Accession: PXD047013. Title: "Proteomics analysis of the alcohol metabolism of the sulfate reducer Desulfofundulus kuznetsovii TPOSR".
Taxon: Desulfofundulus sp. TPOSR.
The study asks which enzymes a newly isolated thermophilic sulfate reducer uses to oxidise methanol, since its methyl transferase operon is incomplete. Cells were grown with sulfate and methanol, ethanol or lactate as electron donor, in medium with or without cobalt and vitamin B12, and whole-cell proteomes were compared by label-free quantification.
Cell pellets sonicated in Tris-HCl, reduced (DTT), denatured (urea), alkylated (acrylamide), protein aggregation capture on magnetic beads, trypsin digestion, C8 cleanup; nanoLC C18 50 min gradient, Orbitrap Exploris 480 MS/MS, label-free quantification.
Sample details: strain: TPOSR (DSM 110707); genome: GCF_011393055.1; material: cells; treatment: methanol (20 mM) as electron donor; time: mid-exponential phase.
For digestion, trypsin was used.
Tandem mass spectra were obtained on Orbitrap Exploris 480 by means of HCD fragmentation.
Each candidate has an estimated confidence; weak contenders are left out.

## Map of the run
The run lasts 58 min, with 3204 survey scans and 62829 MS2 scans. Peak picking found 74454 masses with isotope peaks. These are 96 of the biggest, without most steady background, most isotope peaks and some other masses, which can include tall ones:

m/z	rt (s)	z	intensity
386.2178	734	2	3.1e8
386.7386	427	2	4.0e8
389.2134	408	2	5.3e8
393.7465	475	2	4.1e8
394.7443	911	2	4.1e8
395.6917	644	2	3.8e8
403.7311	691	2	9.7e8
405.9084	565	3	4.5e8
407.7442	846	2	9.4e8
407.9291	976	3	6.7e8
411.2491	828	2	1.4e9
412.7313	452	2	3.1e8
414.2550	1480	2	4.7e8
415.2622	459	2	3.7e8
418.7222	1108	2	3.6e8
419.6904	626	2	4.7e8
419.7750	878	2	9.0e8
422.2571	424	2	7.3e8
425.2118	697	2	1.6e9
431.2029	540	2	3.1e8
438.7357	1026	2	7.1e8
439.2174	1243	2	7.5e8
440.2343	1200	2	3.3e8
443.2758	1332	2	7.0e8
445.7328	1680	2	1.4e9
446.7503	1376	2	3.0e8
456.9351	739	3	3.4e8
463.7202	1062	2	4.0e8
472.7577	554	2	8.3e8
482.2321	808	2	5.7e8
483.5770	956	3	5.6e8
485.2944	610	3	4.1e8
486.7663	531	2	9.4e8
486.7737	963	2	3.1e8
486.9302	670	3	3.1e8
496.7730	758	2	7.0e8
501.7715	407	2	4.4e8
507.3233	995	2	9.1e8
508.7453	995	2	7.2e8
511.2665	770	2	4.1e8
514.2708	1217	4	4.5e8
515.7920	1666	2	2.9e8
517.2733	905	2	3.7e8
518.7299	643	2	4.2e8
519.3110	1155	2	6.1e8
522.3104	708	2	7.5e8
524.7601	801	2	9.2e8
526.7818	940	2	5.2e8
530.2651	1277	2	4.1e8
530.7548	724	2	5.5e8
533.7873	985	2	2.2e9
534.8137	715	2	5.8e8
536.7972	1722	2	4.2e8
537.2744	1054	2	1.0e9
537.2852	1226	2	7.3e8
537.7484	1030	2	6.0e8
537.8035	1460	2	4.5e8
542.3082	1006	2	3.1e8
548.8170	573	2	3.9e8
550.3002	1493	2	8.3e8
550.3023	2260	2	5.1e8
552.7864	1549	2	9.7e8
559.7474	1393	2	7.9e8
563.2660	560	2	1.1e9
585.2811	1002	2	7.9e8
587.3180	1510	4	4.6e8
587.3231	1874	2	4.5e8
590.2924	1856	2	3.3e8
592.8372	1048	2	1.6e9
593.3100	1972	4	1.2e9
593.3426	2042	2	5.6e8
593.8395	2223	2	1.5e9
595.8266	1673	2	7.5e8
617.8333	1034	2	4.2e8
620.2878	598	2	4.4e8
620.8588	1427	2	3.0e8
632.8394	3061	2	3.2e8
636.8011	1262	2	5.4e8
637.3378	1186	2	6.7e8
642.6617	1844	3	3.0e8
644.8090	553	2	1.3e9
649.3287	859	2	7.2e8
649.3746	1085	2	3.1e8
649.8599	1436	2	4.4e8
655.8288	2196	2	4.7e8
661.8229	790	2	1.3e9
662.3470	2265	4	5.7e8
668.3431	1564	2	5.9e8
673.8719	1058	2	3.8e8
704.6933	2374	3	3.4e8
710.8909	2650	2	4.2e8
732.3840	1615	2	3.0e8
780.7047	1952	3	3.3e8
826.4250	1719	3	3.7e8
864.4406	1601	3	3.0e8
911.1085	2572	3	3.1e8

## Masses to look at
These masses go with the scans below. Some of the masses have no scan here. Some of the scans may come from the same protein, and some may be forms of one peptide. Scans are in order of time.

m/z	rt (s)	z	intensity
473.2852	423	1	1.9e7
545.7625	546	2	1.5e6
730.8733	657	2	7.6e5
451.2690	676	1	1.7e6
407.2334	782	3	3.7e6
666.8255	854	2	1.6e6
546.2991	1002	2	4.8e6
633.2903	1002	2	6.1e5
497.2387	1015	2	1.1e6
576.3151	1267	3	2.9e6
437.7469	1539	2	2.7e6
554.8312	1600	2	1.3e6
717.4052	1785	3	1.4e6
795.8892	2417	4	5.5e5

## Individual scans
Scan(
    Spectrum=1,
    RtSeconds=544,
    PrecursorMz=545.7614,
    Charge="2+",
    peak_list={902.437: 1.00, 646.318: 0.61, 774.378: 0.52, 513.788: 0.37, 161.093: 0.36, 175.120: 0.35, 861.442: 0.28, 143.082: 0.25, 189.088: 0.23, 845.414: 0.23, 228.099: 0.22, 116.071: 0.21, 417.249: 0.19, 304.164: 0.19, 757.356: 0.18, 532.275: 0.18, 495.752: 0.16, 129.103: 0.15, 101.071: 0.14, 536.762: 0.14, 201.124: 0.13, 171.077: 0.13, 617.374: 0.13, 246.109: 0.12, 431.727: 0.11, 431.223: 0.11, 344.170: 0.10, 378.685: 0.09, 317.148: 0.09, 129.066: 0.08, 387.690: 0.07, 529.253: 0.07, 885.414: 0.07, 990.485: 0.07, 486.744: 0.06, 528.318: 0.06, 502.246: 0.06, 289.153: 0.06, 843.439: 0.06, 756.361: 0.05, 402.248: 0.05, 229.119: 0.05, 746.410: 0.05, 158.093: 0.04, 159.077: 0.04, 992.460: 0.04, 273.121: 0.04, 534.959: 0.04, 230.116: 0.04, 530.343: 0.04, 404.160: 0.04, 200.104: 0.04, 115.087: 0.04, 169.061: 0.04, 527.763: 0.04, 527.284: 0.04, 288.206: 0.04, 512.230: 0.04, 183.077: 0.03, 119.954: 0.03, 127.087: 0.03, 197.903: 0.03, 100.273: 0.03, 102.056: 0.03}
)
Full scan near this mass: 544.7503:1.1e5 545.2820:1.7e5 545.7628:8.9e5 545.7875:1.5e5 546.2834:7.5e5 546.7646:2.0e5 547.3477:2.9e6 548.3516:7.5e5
ID: STGAQNDLER (confidence 0.99)
Annotated peaks: {"immonium Q": 101.071, "immonium E": 102.056, "GA internal": 129.066, "y1-NH3": 158.093, "TG internal": 159.077, "a2": 161.093, "b2-H2O": 171.077, "y1": 175.120, "b2": 189.088, "AQ internal": 200.104, "DL-CO internal": 201.124, "b3-H2O": 228.099, "DL internal": 229.119, "TGA internal": 230.116, "b3": 246.109, "a4": 289.153, "y2": 304.164, "b4": 317.148, "y6-H2O^2+": 378.685, "y6^2+": 387.690, "y3": 417.249, "y9^2+": 502.246, "y4": 532.275, "precursor-H2O^2+": 536.762, "y5": 646.318, "y6-H2O": 756.361, "y6-NH3": 757.356, "y6": 774.378, "y7": 845.414, "y8-NH3": 885.414, "y8": 902.437}

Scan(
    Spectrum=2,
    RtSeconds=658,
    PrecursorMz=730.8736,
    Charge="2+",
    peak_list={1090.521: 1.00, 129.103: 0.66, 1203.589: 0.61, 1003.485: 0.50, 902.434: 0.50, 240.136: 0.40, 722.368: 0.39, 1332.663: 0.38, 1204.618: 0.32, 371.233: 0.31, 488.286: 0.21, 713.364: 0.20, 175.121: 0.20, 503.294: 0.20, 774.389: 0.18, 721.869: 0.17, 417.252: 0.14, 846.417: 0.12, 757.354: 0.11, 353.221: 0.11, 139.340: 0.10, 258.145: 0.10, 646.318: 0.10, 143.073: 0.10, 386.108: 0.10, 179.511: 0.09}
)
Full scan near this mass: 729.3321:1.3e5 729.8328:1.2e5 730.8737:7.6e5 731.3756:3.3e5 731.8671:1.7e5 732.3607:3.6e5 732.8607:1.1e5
Relative to scan 1, this peptide measures about 370.22 Da heavier. Shared peaks include that scan's y1, y3, y5, y6 and y8.
ID: KEISTGAQNDLER (confidence 0.99)
Annotated peaks: {"y1": 175.121, "b2-H2O": 240.136, "b2": 258.145, "b3-H2O": 353.221, "b3": 371.233, "y3": 417.252, "y5": 646.318, "precursor-H2O^2+": 721.869, "precursor-NH3^2+": 722.368, "y6-NH3": 757.354, "y6": 774.389, "y8": 902.434, "y9": 1003.485, "y10": 1090.521, "y11": 1203.589, "y12": 1332.663}

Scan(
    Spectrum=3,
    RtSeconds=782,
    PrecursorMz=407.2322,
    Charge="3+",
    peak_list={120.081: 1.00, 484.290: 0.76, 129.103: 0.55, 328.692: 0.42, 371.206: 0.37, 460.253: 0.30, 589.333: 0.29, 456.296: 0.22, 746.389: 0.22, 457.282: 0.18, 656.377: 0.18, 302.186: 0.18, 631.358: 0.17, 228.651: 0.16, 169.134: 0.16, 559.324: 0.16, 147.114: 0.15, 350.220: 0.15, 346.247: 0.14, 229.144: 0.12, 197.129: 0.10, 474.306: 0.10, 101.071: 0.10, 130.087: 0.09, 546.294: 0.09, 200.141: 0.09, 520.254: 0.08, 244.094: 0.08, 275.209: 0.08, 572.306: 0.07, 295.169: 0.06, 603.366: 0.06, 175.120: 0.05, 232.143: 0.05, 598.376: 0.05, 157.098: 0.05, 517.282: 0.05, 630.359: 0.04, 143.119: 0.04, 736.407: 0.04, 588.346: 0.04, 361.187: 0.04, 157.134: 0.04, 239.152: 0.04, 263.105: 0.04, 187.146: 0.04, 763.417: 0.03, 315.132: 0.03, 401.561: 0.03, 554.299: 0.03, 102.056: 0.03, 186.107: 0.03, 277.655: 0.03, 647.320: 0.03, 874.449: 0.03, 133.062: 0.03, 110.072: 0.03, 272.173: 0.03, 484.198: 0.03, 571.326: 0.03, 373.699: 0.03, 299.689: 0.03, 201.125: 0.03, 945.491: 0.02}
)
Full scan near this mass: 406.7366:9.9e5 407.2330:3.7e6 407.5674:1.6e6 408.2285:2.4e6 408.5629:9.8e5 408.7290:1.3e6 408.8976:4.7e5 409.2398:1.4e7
ID: VRDLFDQAKK (confidence 0.99)
Annotated peaks: {"immonium Q": 101.071, "immonium F": 120.081, "y1-H2O": 129.103, "y1-NH3": 130.087, "y1": 147.114, "b3^2+": 186.107, "AK internal": 200.141, "y4-NH3^2+": 229.144, "b2-NH3": 239.152, "DQ internal": 244.094, "FD internal": 263.105, "y2": 275.209, "y5^2+": 295.169, "DQA internal": 315.132, "y3": 346.247, "b3": 371.206, "b6^2+": 373.699, "precursor-NH3^3+": 401.561, "y4-H2O": 456.296, "y4-NH3": 457.282, "y4": 474.306, "b4": 484.290, "y5-H2O": 571.326, "y5-NH3": 572.306, "y5": 589.333, "a5": 603.366, "b5": 631.358, "y6": 736.407, "b6": 746.389, "b7": 874.449, "b8": 945.491}

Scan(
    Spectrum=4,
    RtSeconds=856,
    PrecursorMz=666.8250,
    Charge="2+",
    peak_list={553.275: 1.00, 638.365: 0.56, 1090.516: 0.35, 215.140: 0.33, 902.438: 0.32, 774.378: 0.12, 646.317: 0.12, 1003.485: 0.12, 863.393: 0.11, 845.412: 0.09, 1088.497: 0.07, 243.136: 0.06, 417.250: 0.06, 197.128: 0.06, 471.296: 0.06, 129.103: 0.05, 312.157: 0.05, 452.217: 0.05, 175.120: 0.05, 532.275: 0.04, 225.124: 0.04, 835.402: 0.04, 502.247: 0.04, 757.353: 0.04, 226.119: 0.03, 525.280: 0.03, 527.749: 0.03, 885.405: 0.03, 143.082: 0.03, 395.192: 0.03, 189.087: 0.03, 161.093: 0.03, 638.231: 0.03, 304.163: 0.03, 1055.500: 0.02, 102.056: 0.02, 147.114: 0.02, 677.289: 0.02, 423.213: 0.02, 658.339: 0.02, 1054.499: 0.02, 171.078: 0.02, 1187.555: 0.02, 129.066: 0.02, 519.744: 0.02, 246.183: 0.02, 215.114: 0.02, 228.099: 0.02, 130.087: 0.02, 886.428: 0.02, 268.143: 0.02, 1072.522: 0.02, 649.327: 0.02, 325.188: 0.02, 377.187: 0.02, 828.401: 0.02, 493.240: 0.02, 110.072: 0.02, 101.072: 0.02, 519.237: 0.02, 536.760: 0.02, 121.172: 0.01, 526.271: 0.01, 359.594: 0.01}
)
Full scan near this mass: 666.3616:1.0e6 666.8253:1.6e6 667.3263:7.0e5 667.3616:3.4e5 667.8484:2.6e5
Compared with scan 2, the neutral mass is about 128.10 Da lighter. Shared peaks include that scan's y1, y3, y5, y6, y8, y9 and y10. Moved by the same mass: scan 2's b3 to 243.136 (b2 here).
ID: EISTGAQNDLER (confidence 0.99)
Annotated peaks: {"immonium Q": 101.072, "a1": 102.056, "GA internal": 129.066, "ST-CO internal": 161.093, "ST-H2O internal": 171.078, "y1": 175.120, "ST internal": 189.087, "a2": 215.140, "b2-H2O": 225.124, "b2": 243.136, "y2": 304.163, "b3-H2O": 312.157, "y3": 417.250, "y7^2+": 423.213, "y9-H2O^2+": 493.240, "y9^2+": 502.247, "y4": 532.275, "y10-H2O^2+": 536.760, "y5": 646.317, "y6-NH3": 757.353, "y6": 774.378, "y7": 845.412, "y8-NH3": 885.405, "y8": 902.438, "y9": 1003.485, "y10": 1090.516}

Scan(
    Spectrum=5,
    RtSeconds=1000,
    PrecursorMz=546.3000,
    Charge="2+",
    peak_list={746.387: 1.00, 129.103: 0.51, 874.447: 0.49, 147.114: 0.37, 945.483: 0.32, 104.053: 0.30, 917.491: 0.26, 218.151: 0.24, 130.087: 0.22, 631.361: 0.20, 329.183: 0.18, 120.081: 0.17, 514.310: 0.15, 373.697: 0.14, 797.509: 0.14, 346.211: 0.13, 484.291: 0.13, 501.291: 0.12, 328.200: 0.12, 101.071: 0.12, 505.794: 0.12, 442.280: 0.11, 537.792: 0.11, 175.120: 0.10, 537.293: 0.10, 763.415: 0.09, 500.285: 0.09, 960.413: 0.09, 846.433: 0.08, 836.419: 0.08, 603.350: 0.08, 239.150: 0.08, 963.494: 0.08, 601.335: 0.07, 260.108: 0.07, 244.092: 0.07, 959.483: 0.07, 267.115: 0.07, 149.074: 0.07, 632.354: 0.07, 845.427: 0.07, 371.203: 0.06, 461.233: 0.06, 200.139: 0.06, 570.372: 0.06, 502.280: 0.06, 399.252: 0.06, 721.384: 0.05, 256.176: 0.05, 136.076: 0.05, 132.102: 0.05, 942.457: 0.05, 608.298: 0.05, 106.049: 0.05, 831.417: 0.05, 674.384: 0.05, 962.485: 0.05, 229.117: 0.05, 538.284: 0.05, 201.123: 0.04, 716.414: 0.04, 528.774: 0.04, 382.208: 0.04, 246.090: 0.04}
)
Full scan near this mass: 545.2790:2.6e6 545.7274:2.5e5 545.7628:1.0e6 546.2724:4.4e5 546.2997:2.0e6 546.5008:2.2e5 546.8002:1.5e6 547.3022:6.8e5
Relative to scan 3, the neutral mass is about 128.09 Da lighter. The peaks in common include scan 3's b3, b4, b5, b6, b6^2+, b7, b8 and y1. Moved by the same mass: that scan's y3 to 218.151 (y2 here), y4 to 346.211 (y3 here), y5 to 461.233 (y4 here).
ID: VRDLFDQAK (confidence 0.99)
Annotated peaks: {"immonium Q": 101.071, "immonium F": 120.081, "y1-H2O": 129.103, "y1-NH3": 130.087, "y1": 147.114, "y2-H2O": 200.139, "y2-NH3": 201.123, "y2": 218.151, "b2-NH3": 239.150, "DQ internal": 244.092, "b2": 256.176, "y3-H2O": 328.200, "y3-NH3": 329.183, "y3": 346.211, "b3": 371.203, "b6^2+": 373.697, "y4": 461.233, "b4": 484.291, "precursor-H2O^2+": 537.293, "precursor-NH3^2+": 537.792, "y5": 608.298, "b5": 631.361, "y6": 721.384, "b6": 746.387, "y7": 836.419, "b7": 874.447, "a8": 917.491, "b8": 945.483}

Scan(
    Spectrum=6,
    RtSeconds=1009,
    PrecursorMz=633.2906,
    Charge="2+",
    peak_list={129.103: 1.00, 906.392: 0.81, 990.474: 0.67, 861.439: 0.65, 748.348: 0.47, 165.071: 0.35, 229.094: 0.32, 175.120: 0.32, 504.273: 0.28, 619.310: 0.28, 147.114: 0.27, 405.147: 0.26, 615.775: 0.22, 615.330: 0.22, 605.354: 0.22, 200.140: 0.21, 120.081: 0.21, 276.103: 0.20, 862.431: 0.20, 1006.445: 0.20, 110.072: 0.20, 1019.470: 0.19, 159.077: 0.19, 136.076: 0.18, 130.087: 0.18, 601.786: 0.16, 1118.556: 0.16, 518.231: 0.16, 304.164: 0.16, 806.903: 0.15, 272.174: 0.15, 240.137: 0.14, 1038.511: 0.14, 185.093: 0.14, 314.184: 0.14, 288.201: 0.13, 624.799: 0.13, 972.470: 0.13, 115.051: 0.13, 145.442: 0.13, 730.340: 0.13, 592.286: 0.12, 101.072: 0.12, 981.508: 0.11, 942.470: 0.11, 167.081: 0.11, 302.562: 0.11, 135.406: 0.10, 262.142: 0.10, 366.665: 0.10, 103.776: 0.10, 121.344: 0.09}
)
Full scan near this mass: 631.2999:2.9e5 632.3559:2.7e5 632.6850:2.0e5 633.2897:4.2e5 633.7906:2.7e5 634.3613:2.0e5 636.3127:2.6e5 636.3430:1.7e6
ID: M[Oxidation]QELEDSIER (confidence 0.99)
Annotated peaks: {"immonium Q": 101.072, "y1": 175.120, "b2": 276.103, "y2": 304.164, "b3": 405.147, "y4": 504.273, "b4": 518.231, "y5": 619.310, "y6-H2O": 730.340, "y6": 748.348, "y7": 861.439, "y8-H2O": 972.470, "y8": 990.474}

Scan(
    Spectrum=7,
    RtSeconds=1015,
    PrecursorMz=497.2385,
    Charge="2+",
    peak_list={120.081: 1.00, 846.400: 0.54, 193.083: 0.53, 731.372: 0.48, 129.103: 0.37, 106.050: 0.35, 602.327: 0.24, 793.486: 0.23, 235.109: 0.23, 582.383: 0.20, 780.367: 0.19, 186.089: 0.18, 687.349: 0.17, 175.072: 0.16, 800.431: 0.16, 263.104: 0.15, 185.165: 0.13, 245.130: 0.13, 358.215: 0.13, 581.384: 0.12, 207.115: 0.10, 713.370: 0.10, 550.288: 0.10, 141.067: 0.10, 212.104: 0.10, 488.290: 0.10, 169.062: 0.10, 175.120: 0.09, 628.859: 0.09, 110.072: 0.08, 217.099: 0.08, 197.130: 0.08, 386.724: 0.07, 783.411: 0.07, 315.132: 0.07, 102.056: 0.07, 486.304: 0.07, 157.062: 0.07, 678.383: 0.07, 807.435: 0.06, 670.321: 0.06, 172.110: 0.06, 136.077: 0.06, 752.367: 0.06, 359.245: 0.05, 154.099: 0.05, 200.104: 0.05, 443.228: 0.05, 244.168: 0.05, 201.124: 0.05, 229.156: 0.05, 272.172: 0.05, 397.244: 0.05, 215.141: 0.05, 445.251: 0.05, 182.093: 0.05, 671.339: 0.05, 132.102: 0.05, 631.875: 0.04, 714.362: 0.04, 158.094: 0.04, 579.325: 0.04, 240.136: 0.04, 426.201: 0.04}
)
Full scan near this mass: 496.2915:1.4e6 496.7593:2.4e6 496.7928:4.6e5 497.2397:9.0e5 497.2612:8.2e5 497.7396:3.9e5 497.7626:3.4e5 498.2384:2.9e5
ID: FDENERAL (confidence 0.99)
Annotated peaks: {"immonium E": 102.056, "immonium F": 120.081, "y1": 132.102, "a2": 235.109, "b2": 263.104, "y3": 359.245, "y4": 488.290, "y5": 602.327, "y6-H2O": 713.370, "y6": 731.372, "y7": 846.400}

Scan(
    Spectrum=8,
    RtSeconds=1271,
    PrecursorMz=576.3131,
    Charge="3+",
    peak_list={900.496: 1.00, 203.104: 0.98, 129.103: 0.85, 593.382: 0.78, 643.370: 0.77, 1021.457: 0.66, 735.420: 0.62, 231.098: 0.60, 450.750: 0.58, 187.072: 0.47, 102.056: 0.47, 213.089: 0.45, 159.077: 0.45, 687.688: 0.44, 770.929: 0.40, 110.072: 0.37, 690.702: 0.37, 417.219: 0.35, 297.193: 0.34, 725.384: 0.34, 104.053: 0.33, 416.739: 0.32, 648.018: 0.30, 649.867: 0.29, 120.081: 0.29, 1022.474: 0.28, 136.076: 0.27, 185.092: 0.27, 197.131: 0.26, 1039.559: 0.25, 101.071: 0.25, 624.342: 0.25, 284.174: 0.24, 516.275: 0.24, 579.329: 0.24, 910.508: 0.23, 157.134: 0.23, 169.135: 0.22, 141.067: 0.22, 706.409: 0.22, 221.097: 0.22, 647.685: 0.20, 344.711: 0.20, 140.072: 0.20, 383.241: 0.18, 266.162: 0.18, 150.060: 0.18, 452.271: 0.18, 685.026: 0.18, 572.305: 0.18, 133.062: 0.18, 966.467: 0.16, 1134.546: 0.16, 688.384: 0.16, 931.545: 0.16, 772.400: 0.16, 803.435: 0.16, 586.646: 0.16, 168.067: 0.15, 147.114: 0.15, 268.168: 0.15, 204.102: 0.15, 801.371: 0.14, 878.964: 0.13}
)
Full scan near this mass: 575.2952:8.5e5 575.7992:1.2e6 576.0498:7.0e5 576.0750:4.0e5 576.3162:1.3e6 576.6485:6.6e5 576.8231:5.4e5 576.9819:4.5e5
ID: GEEISREYGIPIVHK (confidence 0.99)
Annotated peaks: {"immonium E": 102.056, "immonium H": 110.072, "y1-H2O": 129.103, "immonium Y": 136.076, "y1": 147.114, "a2": 159.077, "b2": 187.072, "y2-H2O": 266.162, "GIP internal": 268.168, "y2": 284.174, "y5^2+": 297.193, "y3": 383.241, "y5": 593.382, "y11^2+": 649.867, "y12^2+": 706.409, "y13^2+": 770.929, "b7": 801.371, "b9": 1021.457, "b10": 1134.546}

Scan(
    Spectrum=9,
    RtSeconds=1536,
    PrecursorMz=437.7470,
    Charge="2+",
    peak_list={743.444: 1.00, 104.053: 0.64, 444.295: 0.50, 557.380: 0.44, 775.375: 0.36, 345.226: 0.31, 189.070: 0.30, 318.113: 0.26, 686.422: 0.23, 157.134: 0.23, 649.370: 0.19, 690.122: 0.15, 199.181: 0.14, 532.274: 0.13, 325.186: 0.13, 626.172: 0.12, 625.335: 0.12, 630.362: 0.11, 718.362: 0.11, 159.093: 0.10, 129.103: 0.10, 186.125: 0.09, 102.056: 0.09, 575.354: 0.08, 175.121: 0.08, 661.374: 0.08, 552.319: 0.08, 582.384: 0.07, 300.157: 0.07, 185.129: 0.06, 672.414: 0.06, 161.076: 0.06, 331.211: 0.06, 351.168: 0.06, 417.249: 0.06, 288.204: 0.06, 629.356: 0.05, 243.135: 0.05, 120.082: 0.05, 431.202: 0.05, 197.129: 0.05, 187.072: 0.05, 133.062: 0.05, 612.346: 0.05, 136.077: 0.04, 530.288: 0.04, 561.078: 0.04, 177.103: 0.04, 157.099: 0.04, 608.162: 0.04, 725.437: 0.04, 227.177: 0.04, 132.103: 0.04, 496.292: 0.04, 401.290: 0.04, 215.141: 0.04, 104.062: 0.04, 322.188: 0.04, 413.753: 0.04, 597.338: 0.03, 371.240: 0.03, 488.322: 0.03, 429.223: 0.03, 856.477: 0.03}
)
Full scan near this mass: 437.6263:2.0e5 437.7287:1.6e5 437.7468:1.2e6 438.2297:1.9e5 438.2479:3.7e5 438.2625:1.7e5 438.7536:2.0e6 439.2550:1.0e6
ID: MGELVGRL (confidence 0.99)
Annotated peaks: {"immonium E": 102.056, "immonium M": 104.053, "VG-CO internal": 129.103, "y1": 132.103, "VG internal": 157.099, "a2": 161.076, "GE internal": 187.072, "b2": 189.070, "EL-CO internal": 215.141, "EL internal": 243.135, "y2": 288.204, "GEL internal": 300.157, "b3": 318.113, "y3": 345.226, "b4": 431.202, "y4": 444.295, "y5": 557.380, "y6": 686.422, "y7-H2O": 725.437, "y7": 743.444}

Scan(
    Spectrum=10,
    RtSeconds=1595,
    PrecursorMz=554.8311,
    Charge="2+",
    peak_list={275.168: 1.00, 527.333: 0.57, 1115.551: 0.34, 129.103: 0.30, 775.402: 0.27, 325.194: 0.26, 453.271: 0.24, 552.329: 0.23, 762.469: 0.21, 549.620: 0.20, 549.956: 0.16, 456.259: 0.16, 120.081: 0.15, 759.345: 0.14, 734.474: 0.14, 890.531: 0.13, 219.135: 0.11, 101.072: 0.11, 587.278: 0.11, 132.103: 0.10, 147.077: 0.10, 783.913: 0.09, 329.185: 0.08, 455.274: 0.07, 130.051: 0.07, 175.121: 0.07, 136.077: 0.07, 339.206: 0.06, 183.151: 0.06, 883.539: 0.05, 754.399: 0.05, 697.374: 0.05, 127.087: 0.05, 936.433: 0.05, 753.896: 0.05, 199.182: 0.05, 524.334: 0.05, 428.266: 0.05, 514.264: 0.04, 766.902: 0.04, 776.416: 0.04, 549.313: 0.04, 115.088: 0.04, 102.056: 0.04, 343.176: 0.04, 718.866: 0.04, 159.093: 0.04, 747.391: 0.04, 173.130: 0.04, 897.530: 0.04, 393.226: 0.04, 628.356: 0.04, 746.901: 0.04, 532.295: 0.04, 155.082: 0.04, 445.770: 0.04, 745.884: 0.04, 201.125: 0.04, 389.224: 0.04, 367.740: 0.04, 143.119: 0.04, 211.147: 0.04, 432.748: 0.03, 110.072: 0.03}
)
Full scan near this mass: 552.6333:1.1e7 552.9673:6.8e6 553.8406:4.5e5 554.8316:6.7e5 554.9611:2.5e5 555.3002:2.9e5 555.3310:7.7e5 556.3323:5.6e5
ID: GGRIPAPIQSL (confidence 0.99)
Annotated peaks: {"immonium Q": 101.072, "y1": 132.103, "y2-H2O": 201.125, "y2": 219.135, "b7^2+": 325.194, "y3-H2O": 329.185, "b9^2+": 445.770, "a6": 524.334, "b6": 552.329, "a8": 734.474, "b8": 762.469, "b9": 890.531}

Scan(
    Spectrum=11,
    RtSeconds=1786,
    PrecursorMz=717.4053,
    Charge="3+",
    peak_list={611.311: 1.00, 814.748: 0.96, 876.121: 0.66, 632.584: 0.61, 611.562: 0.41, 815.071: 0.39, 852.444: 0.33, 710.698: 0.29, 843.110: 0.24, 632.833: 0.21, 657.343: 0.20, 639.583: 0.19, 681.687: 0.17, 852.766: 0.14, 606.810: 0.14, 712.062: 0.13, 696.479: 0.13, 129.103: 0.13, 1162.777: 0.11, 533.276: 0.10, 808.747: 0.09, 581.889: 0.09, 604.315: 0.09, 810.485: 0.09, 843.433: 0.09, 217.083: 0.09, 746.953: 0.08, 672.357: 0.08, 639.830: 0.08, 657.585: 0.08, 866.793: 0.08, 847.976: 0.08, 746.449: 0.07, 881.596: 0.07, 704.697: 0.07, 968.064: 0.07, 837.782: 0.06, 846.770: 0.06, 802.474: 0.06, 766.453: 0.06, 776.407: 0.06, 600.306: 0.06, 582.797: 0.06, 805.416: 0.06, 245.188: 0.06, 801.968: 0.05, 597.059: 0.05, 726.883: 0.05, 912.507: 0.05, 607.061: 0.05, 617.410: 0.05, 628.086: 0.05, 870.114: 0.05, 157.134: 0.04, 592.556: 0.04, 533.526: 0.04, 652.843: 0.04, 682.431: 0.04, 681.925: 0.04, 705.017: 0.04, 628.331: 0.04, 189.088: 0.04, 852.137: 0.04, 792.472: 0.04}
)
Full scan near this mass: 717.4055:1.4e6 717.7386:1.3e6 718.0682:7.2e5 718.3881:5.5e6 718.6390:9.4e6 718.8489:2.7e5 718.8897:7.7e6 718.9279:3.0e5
ID: TDSGGLQEEAPALGKPVLVLR (confidence 0.90)
Annotated peaks: {"a2": 189.088, "b2": 217.083, "y11^2+": 581.889, "y12^2+": 617.410, "y13^2+": 681.925, "y13^2+ M+1": 682.431, "y6": 696.479, "y14^2+": 746.449, "y14^2+ M+1": 746.953, "y15-NH3^2+": 801.968, "y15-NH3^2+ M+1": 802.474, "y15^2+": 810.485, "y8": 881.596, "y11": 1162.777}

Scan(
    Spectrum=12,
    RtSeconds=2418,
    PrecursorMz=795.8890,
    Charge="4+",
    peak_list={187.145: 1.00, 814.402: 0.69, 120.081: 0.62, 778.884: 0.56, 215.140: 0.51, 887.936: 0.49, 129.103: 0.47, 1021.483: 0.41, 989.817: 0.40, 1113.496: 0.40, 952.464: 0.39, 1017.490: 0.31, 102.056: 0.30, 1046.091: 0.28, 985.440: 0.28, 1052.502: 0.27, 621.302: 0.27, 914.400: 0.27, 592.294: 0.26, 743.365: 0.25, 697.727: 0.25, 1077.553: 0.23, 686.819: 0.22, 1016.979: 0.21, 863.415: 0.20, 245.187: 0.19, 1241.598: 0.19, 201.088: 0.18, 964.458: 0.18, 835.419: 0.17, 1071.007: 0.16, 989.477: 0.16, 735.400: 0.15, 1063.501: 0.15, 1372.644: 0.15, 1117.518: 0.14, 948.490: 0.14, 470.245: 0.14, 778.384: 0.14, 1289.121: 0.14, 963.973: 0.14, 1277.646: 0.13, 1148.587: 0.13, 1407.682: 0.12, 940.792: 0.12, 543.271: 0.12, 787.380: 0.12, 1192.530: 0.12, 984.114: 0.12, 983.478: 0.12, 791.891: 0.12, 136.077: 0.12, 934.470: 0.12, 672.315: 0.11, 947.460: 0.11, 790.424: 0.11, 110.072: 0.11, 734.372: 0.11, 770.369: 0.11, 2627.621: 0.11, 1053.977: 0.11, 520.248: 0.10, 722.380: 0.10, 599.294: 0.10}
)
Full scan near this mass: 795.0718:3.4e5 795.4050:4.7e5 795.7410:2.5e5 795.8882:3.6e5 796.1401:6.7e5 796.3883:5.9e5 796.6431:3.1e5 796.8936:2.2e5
ID: unknown

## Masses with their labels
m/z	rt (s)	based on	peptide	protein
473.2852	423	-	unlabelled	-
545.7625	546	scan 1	STGAQNDLER	ftsH
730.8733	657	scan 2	KEISTGAQNDLER	ftsH
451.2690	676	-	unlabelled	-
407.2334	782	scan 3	VRDLFDQAKK	ftsH
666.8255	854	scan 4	EISTGAQNDLER	ftsH
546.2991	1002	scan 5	VRDLFDQAK	ftsH
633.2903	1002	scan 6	M[Oxidation]QELEDSIER	ftsH
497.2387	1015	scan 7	FDENERAL	Uncharacterized protein (A0A1M6KQQ0)
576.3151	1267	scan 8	GEEISREYGIPIVHK	UPF0210 protein SAMN02745219_00114 (A0A1M6AEU4)
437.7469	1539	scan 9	MGELVGRL	UPF0210 protein SAMN02745219_00114 (A0A1M6AEU4)
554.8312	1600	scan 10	GGRIPAPIQSL	UPF0210 protein SAMN02745219_00114 (A0A1M6AEU4)
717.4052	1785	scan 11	TDSGGLQEEAPALGKPVLVLR	UDP-N-acetylglucosamine 2-epimerase (non-hydrolyzing) (A0A1M6HN96)
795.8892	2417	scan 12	unlabelled	-

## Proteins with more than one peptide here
- Scans 1, 2, 3, 4, 5 and 6: 6 peptides of ATP-dependent zinc metalloprotease FtsH (ftsH, A0A1M6DXY9, Desulfofundulus thermosubterraneus). These scans cover residues 240-249, 389-398 and 488-500 of its 610 residues.
- Scans 8, 9 and 10: 3 peptides of UPF0210 protein SAMN02745219_00114 (SAMN02745219_00114, A0A1M6AEU4, Desulfofundulus thermosubterraneus). These scans cover residues 60-74, 253-260 and 440-450 of its 452 residues.